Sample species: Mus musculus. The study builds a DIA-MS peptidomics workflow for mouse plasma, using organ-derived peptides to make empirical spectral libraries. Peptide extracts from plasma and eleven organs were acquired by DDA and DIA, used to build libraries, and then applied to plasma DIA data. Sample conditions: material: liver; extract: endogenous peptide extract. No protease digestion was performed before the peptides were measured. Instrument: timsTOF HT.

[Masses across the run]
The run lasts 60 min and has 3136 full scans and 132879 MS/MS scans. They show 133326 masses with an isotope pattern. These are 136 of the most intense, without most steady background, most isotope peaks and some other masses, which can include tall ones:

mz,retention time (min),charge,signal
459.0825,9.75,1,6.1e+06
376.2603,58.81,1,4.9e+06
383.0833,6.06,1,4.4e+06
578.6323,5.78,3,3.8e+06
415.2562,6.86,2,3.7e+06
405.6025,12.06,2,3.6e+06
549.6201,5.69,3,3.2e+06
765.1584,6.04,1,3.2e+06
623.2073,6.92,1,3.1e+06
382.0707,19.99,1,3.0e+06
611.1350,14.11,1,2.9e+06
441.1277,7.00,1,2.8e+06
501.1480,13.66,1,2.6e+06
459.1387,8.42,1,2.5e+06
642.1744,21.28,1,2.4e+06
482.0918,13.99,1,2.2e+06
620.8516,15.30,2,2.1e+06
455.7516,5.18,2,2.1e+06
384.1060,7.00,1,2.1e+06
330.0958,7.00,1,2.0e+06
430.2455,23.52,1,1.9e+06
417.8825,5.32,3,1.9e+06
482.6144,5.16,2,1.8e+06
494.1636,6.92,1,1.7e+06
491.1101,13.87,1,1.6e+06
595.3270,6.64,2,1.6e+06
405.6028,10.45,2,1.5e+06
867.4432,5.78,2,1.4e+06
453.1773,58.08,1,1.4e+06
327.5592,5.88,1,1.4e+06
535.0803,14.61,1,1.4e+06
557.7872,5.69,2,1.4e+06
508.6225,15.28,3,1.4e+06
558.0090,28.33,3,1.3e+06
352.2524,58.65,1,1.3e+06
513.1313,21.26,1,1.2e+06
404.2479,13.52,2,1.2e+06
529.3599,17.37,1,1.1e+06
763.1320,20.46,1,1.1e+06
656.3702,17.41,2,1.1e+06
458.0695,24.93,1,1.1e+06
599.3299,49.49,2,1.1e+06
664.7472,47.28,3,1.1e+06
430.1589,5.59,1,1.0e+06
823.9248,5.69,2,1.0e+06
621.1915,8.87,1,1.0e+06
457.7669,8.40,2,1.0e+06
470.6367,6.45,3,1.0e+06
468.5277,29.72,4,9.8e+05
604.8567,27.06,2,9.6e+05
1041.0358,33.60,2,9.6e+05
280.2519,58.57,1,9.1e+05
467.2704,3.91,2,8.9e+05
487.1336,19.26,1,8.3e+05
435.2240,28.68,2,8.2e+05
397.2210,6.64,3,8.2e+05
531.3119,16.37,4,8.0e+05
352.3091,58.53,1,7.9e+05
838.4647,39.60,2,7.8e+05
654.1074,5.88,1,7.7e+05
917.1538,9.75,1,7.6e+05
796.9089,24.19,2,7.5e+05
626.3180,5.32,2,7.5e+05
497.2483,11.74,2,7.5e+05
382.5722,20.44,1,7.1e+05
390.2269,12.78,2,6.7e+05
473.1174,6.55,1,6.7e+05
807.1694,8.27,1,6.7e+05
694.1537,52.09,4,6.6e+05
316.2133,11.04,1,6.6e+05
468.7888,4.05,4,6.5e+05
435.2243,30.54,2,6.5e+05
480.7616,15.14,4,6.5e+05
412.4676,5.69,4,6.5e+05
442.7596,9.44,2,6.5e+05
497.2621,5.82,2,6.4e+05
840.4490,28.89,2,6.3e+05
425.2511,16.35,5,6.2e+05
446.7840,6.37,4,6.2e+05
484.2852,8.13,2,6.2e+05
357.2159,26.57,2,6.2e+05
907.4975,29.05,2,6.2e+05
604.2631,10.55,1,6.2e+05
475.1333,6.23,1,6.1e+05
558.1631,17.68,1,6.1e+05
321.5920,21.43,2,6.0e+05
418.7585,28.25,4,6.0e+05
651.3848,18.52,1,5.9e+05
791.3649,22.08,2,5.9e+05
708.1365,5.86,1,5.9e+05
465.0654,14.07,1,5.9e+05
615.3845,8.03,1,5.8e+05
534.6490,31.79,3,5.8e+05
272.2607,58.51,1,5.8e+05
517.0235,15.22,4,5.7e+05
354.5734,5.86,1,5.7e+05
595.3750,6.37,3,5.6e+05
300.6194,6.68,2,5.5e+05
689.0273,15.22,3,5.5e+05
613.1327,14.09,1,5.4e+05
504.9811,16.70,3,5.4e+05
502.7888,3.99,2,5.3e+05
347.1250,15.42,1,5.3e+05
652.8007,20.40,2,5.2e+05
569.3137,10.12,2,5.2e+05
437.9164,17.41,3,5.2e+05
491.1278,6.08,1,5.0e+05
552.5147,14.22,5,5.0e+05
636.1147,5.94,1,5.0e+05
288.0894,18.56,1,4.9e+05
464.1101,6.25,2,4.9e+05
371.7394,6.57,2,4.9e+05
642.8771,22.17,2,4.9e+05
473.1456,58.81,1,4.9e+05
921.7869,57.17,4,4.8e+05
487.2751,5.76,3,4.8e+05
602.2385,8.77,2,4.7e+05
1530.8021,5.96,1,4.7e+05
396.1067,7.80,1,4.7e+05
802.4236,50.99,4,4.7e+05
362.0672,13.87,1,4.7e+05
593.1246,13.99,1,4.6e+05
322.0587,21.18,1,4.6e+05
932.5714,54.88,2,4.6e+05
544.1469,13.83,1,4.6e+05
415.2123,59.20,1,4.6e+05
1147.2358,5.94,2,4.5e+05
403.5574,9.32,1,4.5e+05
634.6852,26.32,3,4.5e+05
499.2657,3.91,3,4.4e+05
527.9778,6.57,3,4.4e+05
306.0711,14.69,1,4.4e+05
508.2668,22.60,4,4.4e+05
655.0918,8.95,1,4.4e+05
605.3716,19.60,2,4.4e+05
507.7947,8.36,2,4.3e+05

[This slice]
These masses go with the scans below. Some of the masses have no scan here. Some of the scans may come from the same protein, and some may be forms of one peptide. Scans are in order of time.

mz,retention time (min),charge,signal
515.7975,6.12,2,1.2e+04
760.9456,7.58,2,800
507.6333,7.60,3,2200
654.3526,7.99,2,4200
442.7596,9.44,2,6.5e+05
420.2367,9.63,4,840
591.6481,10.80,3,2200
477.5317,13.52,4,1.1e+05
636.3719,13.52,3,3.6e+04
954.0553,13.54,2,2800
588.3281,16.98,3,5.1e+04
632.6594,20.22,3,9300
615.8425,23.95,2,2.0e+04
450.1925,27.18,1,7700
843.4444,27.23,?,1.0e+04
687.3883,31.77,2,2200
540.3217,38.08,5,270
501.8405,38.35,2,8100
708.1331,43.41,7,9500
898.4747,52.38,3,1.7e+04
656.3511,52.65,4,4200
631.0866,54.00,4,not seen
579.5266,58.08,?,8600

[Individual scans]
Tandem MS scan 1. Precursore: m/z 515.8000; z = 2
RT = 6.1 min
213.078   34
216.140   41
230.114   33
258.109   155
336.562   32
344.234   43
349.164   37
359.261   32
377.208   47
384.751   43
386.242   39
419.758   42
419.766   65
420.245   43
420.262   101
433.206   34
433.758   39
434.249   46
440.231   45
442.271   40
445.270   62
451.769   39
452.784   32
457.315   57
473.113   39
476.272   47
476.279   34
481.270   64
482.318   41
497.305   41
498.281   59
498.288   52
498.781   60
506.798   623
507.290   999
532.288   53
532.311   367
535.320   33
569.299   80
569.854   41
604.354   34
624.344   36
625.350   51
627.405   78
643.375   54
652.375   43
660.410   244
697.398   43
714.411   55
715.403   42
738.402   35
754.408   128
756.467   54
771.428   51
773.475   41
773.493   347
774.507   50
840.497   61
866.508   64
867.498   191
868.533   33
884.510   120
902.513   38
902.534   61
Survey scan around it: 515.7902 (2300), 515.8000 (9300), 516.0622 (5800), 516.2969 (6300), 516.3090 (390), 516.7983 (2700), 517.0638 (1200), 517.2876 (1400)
Fragment ions: 230.11 a2+ | 258.11 b2+ | 386.24 int(SKGI) | 433.76 b8-H2O++ | 434.25 b8-NH3++ | 445.27 y4+ | 451.77 y8++ | 457.32 int(LKSK) | 481.27 b4-H2O+ | 506.80 prec-H2O++ | 507.29 prec-NH3++ | 532.31 y5+ | 569.30 b5-NH3+ | 643.38 y6-NH3+ | 660.41 y6+ | 697.40 b6-NH3+ | 714.41 b6+ | 754.41 b7-NH3+ | 756.47 y7-NH3+ | 771.43 b7+ | 773.49 y7+ | 866.51 b8-H2O+ | 867.50 b8-NH3+ | 884.51 b8+ | 902.53 y8+
Rank 1: QELKSKGIQ [confident]
Protein: Mitochondrial pyruvate carrier 2 (Mpc2, Q9D023)

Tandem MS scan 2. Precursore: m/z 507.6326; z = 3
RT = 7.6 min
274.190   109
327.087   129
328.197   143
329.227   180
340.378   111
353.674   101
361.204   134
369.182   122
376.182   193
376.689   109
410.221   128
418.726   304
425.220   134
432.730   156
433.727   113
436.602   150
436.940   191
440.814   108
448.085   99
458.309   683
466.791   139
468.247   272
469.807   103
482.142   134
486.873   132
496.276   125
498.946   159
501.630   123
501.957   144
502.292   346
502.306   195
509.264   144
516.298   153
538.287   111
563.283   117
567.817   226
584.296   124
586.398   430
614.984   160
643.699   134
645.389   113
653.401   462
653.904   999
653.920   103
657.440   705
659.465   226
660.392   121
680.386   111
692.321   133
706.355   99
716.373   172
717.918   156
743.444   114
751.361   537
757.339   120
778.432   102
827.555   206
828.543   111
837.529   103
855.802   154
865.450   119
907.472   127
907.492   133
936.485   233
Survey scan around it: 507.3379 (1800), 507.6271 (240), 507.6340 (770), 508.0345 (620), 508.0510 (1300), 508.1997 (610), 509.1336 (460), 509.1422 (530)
Fragment ions: 274.19 y2+ | 329.23 y6++ | 376.18 b7++ | 432.73 b8++ | 458.31 y4+ | 468.25 b9++ | 501.63 prec-H2O+++ | 501.96 prec-NH3+++ | 509.26 b4+ | 567.82 b11++ | 586.40 y5+ | 653.40 y12++ | 657.44 y6+ | 751.36 b7+ | 827.56 y8+
Rank 1: SQHRGQGIAKALVR [confident]
Protein: N-acetyltransferase family 8 member 2 (Nat8f2, Q8CHQ9) (or a close relative)

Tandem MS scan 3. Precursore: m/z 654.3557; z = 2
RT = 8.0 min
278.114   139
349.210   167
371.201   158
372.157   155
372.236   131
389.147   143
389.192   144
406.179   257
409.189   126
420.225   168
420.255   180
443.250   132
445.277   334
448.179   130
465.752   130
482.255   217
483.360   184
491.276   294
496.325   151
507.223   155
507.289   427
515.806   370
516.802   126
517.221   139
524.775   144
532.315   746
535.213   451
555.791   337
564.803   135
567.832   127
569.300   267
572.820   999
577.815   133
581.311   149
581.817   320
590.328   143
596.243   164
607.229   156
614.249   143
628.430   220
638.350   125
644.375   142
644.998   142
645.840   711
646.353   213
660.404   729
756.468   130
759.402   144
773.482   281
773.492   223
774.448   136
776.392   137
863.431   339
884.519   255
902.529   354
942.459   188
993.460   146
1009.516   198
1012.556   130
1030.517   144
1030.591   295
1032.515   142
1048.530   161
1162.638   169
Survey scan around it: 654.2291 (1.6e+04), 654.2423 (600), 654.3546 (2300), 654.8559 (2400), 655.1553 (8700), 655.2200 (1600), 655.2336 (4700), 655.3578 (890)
Relative to scan 1, the neutral mass is about 277.11 Da heavier. The peaks in common include scan 1's y4+, y5+, y6+, y7+ and y8+. Moved by the same mass: that scan's b2+ to 535.21 (b4+ here), b7+ to 1048.53 (b9+ here).
Fragment ions: 278.11 b2+ | 389.15 b3-NH3+ | 406.18 b3+ | 443.25 y8-NH3++ | 445.28 y4+ | 507.22 a4+ | 507.29 y9-NH3++ | 515.81 y9++ | 524.78 b9++ | 532.32 y5+ | 535.21 b4+ | 572.82 y10++ | 581.31 b10++ | 645.84 prec-NH3++ | 660.40 y6+ | 756.47 y7-NH3+ | 773.49 y7+ | 776.39 b6+ | 863.43 b7+ | 884.52 y8-H2O+ | 902.53 y8+ | 1030.52 b9-H2O+ | 1030.59 y9+ | 1048.53 b9+
Rank 1: YNQELKSKGIQ [confident]
Protein: Mitochondrial pyruvate carrier 2 (Mpc2, Q9D023)

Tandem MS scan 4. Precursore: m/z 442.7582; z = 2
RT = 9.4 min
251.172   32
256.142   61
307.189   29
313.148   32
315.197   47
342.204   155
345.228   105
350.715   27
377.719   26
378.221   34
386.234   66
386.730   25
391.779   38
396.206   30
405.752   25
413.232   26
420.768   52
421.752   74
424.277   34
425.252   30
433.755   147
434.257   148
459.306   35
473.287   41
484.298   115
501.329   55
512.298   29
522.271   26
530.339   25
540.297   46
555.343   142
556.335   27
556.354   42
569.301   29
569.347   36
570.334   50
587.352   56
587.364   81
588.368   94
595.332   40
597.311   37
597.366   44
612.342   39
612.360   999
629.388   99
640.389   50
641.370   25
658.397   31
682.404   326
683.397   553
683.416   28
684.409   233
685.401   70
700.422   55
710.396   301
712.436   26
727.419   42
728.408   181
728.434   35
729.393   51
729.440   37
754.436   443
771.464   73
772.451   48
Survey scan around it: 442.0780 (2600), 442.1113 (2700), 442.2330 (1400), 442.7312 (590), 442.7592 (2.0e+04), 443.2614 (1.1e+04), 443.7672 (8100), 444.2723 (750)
Fragment ions: 313.15 b4+ | 315.20 y6++ | 342.20 y7-NH3++ | 345.23 y3+ | 350.72 y7++ | 377.72 y8-NH3++ | 386.23 y8++ | 433.76 prec-H2O++ | 434.26 prec-H2O++ M+1 | 484.30 y4-NH3+ | 501.33 y4+ | 512.30 a6+ | 522.27 b6-H2O+ | 540.30 b6+ | 555.34 y5-NH3+ | 597.31 b7+ | 612.36 y6-NH3+ | 629.39 y6+ | 682.40 a8+ | 683.40 y7-NH3+ | 700.42 y7+ | 710.40 b8+ | 754.44 y8-NH3+ | 771.46 y8+
Rank 1: (ac)-AAAGARGLR [confident]
Protein: Mitochondrial pyruvate carrier 2 (Mpc2, Q9D023)

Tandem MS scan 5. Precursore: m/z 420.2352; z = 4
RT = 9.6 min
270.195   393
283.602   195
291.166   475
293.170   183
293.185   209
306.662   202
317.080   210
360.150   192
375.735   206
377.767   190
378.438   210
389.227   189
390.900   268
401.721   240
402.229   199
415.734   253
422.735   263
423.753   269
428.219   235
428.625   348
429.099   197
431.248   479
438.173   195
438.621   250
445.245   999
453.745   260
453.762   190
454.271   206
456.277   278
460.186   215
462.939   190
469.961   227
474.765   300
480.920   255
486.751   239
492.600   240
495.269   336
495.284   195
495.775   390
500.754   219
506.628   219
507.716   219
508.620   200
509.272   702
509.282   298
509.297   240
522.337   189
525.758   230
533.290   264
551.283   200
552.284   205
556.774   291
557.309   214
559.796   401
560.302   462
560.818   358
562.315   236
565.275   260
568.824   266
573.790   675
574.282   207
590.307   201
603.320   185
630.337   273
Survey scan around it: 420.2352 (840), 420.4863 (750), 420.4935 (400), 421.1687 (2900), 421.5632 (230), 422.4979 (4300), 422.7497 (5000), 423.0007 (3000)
Fragment ions: 270.20 b2+ | 291.17 y3+ | 402.23 y4-NH3+ | 415.73 prec-H2O++++ | 445.25 b6++ | 456.28 b3+ | 500.75 b7-NH3++ | 509.27 b7++ | 565.28 b8-NH3++ | 573.79 b8++ | 603.32 y10-NH3++ | 630.34 b9++
Rank 1: RIWRYNQELKSKG [confident]
Protein: Mitochondrial pyruvate carrier 2 (Mpc2, Q9D023)

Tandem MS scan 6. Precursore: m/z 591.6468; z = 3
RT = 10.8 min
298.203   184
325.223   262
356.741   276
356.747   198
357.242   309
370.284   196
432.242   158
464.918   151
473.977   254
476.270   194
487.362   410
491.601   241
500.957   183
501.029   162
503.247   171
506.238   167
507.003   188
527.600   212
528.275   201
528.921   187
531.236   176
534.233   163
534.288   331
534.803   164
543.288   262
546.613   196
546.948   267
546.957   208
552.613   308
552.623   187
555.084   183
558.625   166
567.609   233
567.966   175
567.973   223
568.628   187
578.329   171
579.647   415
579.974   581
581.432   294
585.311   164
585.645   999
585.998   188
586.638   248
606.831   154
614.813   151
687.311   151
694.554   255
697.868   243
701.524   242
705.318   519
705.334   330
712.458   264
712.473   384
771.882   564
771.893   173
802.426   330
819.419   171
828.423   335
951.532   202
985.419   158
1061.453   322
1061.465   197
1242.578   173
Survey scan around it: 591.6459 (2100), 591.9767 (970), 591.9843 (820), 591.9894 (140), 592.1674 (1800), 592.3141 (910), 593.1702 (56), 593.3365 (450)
Fragment ions: 356.74 y6++ | 370.28 int(KKL) | 487.36 y4+ | 531.24 b11++ | 534.80 y10++ | 567.97 y16+++ | 578.33 y11++ | 585.65 prec-H2O+++ | 606.83 y12++ | 687.31 b7-H2O+ | 705.32 b7+ | 712.47 y6+ | 771.88 b15++ | 819.42 b16-H2O++ | 828.42 b16++ | 1061.45 b11+
Rank 1: ATEKMGSPGSDPQKKLV [fairly confident]
Protein: NHS-like protein 3 (Nhsl3, A2A7S8)

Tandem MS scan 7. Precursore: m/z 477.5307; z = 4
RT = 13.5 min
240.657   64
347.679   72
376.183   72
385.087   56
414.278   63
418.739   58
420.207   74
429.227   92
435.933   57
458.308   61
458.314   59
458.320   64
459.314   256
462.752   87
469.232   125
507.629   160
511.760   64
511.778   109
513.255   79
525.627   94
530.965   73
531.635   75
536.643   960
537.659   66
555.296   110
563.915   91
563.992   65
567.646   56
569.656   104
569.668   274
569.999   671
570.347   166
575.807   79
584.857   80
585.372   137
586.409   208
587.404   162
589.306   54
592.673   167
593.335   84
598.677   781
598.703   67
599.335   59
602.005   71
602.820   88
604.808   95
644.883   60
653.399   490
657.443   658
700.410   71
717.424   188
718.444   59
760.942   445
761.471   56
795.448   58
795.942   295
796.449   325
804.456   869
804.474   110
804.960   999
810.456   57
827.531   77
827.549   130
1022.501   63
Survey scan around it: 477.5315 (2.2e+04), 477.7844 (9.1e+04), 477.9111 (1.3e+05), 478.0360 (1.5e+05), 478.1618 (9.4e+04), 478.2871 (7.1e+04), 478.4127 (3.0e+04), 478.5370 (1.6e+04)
Compared with scan 2, the neutral mass is about 386.22 Da heavier. Shared peaks include that scan's y4+, y5+, y6+, y8+ and y12++.
Fragment ions: 414.28 y8++ | 435.93 y12+++ | 458.31 y4+ | 507.63 y14+++ | 536.64 y15+++ | 569.67 y16+++ | 584.86 y11++ | 586.41 y5+ | 598.68 y17+++ | 644.88 y12-NH3++ | 653.40 y12++ | 657.44 y6+ | 717.42 y13++ | 760.94 y14++ | 795.45 y15-H2O++ | 795.94 y15-NH3++ | 796.45 y15-NH3++ M+1 | 804.46 y15++ | 804.96 y15++ M+1 | 827.55 y8+
Rank 1: LSVSSQHRGQGIAKALVR [confident]
Protein: N-acetyltransferase family 8 member 2 (Nat8f2, Q8CHQ9) (or a close relative)

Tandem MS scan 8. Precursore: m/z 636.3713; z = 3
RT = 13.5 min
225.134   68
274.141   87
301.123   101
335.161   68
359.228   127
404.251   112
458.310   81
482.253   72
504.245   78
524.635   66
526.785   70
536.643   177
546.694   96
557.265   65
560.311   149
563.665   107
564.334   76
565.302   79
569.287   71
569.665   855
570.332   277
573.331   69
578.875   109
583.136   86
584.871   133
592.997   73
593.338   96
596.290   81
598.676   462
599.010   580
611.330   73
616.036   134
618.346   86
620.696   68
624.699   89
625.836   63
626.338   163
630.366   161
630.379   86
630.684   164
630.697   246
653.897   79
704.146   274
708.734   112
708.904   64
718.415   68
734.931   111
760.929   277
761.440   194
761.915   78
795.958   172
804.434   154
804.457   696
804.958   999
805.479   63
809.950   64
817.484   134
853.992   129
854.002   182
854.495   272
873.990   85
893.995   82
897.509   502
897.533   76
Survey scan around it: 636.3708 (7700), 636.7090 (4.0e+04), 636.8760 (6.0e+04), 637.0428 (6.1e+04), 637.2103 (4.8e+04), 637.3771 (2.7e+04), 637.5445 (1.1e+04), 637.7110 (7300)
The same neutral mass as scan 7, at another charge and at about the same time. The peaks in common include scan 7's y4+, y11++, y15++, y15+++, y16+++ and y17+++.
Fragment ions: 274.14 int(SVS) | 458.31 y4+ | 536.64 y15+++ | 569.29 b11++ | 569.67 y16+++ | 584.87 y11++ | 598.68 y17+++ | 599.01 y17+++ M+1 | 625.84 b12++ | 630.37 prec-H2O+++ | 630.70 prec-NH3+++ | 708.90 y13-NH3++ | 760.93 b15++ | 795.96 y15-NH3++ | 804.46 y15++ | 804.96 y15++ M+1 | 853.99 y16++ | 897.51 y17++
Rank 1: LSVSSQHRGQGIAKALVR [fairly confident]
Protein: N-acetyltransferase family 8 member 2 (Nat8f2, Q8CHQ9) (or a close relative)

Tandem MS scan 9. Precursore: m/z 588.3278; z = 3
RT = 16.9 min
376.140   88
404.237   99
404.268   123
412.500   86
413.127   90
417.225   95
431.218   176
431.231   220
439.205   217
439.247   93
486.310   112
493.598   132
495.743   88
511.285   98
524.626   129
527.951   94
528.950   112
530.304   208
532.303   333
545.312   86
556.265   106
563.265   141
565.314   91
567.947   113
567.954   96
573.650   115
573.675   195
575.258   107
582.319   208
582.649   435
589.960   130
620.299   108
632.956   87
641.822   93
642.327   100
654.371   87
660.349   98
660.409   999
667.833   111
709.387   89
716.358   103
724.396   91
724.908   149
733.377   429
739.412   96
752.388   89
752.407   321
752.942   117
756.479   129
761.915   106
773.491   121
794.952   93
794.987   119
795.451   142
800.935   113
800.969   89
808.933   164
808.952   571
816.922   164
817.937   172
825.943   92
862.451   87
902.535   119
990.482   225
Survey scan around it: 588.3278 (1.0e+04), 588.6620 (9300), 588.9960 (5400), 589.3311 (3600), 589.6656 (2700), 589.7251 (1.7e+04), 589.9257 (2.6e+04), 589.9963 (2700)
Against scan 3, the neutral mass is about 455.26 Da heavier. Recurring here: scan 3's y5+, y6+, y7+ and y8+. Moved by the same mass, divided by the ion's charge: that scan's b2+ to 733.38 (b5+ here), b4+ to 990.48 (b7+ here), b9++ to 752.41 (b12++ here), b10++ to 808.95 (b13++ here).
Fragment ions: 431.22 b6++ | 439.25 b3-NH3+ | 495.74 b7++ | 532.30 y5+ | 582.32 prec-H2O+++ | 582.65 prec-NH3+++ | 620.30 int(WRYN) | 660.41 y6+ | 716.36 b5-NH3+ | 733.38 b5+ | 752.41 b12++ | 773.49 y7+ | 808.95 b13++ | 816.92 y13-NH3++ | 902.54 y8+ | 990.48 b7+
Rank 1: IWRYNQELKSKGIQ [confident]
Protein: Mitochondrial pyruvate carrier 2 (Mpc2, Q9D023)

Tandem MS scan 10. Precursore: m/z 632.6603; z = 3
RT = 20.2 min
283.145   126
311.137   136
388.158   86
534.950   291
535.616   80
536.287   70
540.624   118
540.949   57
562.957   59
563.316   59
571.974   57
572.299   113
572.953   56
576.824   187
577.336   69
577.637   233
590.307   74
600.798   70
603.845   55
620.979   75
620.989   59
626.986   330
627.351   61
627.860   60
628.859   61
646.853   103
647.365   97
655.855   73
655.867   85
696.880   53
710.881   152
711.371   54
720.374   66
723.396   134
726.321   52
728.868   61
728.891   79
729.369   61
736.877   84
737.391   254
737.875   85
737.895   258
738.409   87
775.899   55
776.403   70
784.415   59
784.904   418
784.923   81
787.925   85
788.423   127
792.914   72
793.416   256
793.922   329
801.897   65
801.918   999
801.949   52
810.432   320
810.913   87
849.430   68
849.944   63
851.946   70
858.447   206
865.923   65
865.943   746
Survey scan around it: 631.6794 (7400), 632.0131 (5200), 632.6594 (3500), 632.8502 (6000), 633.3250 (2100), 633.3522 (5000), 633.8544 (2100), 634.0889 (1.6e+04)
Fragment ions: 283.15 a2+ | 311.14 b2+ | 576.82 b9++ | 626.99 prec-NH3+++ | 627.35 b10++ | 646.85 b11-H2O++ | 655.86 b11++ | 728.87 b12-NH3++ | 729.37 b12-NH3++ M+1 | 736.88 y12++ | 737.39 b12++ | 737.90 b12++ M+1 | 784.42 y13-H2O++ | 784.90 y13-NH3++ | 784.92 y13-H2O++ M+1 | 792.91 b13-H2O++ | 793.42 y13++ | 793.92 y13++ M+1 | 801.92 b13++ | 858.45 y14-NH3++ | 865.94 b14++
Rank 1: YFIGLKRHHTGYEQF [confident]
Protein: Lysosome-associated membrane glycoprotein 2 (Lamp2, P17047)

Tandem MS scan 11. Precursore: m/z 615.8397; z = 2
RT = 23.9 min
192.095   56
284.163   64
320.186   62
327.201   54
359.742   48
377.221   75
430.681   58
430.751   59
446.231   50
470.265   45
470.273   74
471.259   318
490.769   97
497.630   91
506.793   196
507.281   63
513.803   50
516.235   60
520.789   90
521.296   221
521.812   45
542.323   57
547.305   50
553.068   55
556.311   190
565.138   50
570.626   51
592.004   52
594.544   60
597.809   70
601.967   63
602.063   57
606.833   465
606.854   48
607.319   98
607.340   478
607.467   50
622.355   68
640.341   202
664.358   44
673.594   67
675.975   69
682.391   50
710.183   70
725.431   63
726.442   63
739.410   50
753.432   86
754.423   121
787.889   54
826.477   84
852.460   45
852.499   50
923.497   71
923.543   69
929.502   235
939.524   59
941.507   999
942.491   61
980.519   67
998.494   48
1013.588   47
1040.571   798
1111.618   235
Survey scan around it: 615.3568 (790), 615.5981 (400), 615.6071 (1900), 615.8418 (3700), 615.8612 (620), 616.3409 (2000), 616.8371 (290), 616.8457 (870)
Fragment ions: 284.16 b3-H2O+ | 471.26 b9++ | 520.79 b10++ | 547.31 b11-H2O++ | 556.31 b11++ | 606.83 prec-H2O++ | 607.32 prec-NH3++ | 607.34 prec-H2O++ M+1 | 682.39 int(PRITDV) | 725.43 b7+ | 826.48 b8+ | 923.50 b9-H2O+ | 929.50 y9+ | 941.51 b9+ | 1040.57 b10+ | 1111.62 b11+
Rank 1: TSLGPRITDVAT [confident]
Protein: Ubiquitin carboxyl-terminal hydrolase 8 (Usp8, Q80U87)

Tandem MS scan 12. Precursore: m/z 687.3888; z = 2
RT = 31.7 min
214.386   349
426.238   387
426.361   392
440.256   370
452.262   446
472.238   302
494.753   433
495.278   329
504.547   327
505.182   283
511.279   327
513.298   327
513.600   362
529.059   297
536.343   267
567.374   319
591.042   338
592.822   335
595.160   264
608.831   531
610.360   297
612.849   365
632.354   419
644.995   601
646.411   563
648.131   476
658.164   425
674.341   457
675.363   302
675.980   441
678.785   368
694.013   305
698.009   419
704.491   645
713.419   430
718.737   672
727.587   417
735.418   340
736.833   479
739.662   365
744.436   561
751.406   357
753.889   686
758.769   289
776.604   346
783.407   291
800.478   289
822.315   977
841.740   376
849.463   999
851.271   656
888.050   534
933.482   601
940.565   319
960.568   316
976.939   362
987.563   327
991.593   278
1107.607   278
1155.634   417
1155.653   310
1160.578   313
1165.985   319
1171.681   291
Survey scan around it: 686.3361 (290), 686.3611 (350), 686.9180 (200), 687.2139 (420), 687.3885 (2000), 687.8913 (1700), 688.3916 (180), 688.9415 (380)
Fragment ions: 426.24 b5+ | 440.26 b9++ | 495.28 y4+ | 849.46 y7+ | 1155.63 b11+
Rank 1: PAVASVPKELYLS [fairly confident]
Protein: Ubiquitin carboxyl-terminal hydrolase 8 (Usp8, Q80U87)

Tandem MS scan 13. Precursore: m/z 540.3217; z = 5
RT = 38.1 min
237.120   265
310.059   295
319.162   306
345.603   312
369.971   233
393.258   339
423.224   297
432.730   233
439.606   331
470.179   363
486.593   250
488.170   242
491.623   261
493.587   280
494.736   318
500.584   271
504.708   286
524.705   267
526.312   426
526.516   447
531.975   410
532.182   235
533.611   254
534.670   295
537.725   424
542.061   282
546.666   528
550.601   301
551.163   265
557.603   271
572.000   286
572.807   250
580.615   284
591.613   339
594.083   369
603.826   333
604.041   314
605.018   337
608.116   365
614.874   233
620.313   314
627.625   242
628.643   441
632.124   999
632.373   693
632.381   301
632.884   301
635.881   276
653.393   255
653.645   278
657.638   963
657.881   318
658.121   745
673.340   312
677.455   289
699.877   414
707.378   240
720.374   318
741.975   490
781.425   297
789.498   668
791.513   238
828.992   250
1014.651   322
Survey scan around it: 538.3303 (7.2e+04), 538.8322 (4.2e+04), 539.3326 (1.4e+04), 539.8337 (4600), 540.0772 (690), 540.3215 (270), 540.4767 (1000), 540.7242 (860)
Fragment ions: 486.59 b12+++ | 494.74 b8++ | 677.46 y11++ | 720.37 b12-H2O++ | 741.98 y12++ | 789.50 y6+ | 791.51 y13++ | 1014.65 y8+
Rank 1: ATYHRLMDKVELLLPKKLRPLY [fairly confident]
Protein: Mitochondrial pyruvate carrier 2 (Mpc2, Q9D023)

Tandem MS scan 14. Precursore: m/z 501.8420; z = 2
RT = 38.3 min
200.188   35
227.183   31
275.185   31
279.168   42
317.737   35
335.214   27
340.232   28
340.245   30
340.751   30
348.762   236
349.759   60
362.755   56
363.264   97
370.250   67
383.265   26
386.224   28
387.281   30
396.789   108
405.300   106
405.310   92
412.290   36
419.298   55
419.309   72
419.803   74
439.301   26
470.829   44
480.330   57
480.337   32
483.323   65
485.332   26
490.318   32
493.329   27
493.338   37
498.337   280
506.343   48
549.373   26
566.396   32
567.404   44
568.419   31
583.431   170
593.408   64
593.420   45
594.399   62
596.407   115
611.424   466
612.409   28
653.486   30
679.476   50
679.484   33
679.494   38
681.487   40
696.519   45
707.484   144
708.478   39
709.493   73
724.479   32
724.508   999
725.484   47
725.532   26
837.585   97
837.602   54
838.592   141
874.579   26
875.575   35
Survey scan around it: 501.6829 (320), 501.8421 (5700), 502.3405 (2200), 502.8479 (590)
Fragment ions: 279.17 y2+ | 362.76 b7++ | 419.30 b8++ | 480.33 b5-H2O+ | 493.33 prec-NH3++ | 498.34 b5+ | 593.41 b6-H2O+ | 594.40 b6-NH3+ | 611.42 b6+ | 707.48 b7-NH3+ | 724.51 b7+ | 837.59 b8+ | 874.58 y8+
Rank 1: KGAKLILIF [fairly confident]
Protein: Lysosome-associated membrane glycoprotein 2 (Lamp2, P17047)

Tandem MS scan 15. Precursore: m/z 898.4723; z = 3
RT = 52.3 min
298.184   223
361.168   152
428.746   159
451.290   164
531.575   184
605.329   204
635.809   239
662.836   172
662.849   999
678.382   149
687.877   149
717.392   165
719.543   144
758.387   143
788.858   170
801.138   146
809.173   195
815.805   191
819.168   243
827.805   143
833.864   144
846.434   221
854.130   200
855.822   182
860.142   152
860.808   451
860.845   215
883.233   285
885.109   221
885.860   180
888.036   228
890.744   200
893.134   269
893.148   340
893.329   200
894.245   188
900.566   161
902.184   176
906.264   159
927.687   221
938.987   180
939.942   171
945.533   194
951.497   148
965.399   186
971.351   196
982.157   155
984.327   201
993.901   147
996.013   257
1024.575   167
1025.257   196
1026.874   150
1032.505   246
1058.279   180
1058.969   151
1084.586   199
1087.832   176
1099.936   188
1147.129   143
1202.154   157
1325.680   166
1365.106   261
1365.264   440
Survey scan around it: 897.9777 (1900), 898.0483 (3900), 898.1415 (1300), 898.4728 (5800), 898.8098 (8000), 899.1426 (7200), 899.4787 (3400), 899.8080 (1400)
Fragment ions: 428.75 b7++ | 605.33 y10-H2O++ | 662.85 y11++ | 951.50 y8+ | 1084.59 b9+
Rank 1: ATDWRLILDWVPYINGKFKKDD [tentative]
Protein: Cytochrome b-c1 complex subunit 10 (Uqcr11, Q9CPX8), if the peptide is right

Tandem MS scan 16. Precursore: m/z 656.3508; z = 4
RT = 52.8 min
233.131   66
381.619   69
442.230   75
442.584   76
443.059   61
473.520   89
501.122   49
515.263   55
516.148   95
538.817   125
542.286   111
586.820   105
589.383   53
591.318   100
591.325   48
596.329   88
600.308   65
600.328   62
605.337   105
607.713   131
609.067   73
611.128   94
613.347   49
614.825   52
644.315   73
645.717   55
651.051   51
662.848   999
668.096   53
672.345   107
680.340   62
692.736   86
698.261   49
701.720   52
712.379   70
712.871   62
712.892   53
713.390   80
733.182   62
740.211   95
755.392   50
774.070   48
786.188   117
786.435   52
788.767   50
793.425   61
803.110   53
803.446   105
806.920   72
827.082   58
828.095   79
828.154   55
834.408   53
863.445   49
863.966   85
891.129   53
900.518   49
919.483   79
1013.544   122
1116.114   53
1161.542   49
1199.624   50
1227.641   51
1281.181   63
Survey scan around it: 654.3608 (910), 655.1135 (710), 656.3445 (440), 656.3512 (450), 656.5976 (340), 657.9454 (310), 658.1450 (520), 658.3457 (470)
Fragment ions: 442.23 y11+++ | 591.32 b9-H2O++ | 600.31 b9++ | 662.85 y11++ | 672.35 b5+ | 712.38 y12++ | 919.48 y15++ | 1013.54 b8+ | 1199.62 b9+ | 1227.64 y10+
Rank 1: TDWRLILDWVPYINGKFKKDD [fairly confident]
Protein: Cytochrome b-c1 complex subunit 10 (Uqcr11, Q9CPX8)

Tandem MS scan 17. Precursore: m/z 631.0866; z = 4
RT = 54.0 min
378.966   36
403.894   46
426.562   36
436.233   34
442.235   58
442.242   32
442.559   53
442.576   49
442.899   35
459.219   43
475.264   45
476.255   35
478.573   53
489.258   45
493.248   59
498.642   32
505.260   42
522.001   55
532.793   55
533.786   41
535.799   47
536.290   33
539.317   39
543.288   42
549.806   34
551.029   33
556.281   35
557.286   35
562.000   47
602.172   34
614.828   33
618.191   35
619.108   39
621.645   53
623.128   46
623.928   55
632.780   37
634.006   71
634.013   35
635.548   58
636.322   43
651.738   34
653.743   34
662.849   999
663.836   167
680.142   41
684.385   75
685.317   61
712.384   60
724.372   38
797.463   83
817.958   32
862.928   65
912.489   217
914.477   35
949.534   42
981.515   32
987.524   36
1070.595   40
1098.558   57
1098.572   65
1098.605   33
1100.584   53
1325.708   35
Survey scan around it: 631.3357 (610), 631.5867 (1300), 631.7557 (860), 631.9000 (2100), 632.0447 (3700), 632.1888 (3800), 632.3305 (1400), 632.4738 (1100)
Relative to scan 16, the neutral mass is about 101.06 Da lighter. The peaks in common include that scan's y11++, y11+++ and y12++. Shifted by that mass: scan 16's b8+ to 912.49 (b7+ here), b9+ to 1098.57 (b8+ here).
Fragment ions: 442.24 y11+++ | 475.26 y12+++ | 476.26 y8++ | 505.26 y4+ | 532.79 y9++ | 662.85 y11++ | 684.39 b5+ | 712.38 y12++ | 797.46 b6+ | 862.93 y14++ | 912.49 b7+ | 1098.57 b8+
Rank 1: DWRLILDWVPYINGKFKKDD [fairly confident]
Protein: Cytochrome b-c1 complex subunit 10 (Uqcr11, Q9CPX8)

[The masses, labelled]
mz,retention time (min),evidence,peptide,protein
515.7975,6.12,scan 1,QELKSKGIQ,Mpc2
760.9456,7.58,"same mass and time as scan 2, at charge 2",SQHRGQGIAKALVR,Nat8f2 (or a close relative)
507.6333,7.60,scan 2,SQHRGQGIAKALVR,Nat8f2 (or a close relative)
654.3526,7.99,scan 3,YNQELKSKGIQ,Mpc2
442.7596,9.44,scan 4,(ac)-AAAGARGLR,Mpc2
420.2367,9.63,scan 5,RIWRYNQELKSKG,Mpc2
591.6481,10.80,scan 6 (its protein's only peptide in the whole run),ATEKMGSPGSDPQKKLV,Nhsl3 (rests on one peptide)
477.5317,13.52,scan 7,LSVSSQHRGQGIAKALVR,Nat8f2 (or a close relative)
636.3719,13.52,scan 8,LSVSSQHRGQGIAKALVR,Nat8f2 (or a close relative)
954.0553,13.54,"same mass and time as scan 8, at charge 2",LSVSSQHRGQGIAKALVR,Nat8f2 (or a close relative)
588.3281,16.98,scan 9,IWRYNQELKSKGIQ,Mpc2
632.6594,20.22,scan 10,YFIGLKRHHTGYEQF,Lamp2
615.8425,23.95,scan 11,TSLGPRITDVAT,Usp8
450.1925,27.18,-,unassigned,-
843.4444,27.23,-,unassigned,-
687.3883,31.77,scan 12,PAVASVPKELYLS,Usp8
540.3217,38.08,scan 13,ATYHRLMDKVELLLPKKLRPLY,Mpc2
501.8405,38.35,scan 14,KGAKLILIF,Lamp2
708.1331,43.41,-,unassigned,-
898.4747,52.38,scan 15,ATDWRLILDWVPYINGKFKKDD (uncertain),"Uqcr11, if the peptide is right"
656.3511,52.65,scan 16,TDWRLILDWVPYINGKFKKDD,Uqcr11
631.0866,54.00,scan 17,DWRLILDWVPYINGKFKKDD,Uqcr11
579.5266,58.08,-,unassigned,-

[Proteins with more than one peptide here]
- Scans 1, 3, 4, 5, 9 and 13: 6 peptides of Mitochondrial pyruvate carrier 2 (Mpc2, Q9D023). These scans cover residues 2-32 and 113-127 of its 127 residues.
- Scans 2, 7 and 8: 2 peptides of N-acetyltransferase family 8 member 2 (Nat8f2, Q8CHQ9). These scans cover residues 141-158 of its 238 residues. Each could also come from a close relative.
- Scans 10 and 14: 2 peptides of Lysosome-associated membrane glycoprotein 2 (Lamp2, P17047). These scans cover residues 7-15 and 401-415 of its 415 residues.
- Scans 11 and 12: 2 peptides of Ubiquitin carboxyl-terminal hydrolase 8 (Usp8, Q80U87). These scans cover residues 2-14 and 1069-1080 of its 1080 residues.
- Scans 16 and 17: 2 peptides of Cytochrome b-c1 complex subunit 10 (Uqcr11, Q9CPX8). These scans cover residues 36-56 of its 56 residues. Scan 15 may belong here too.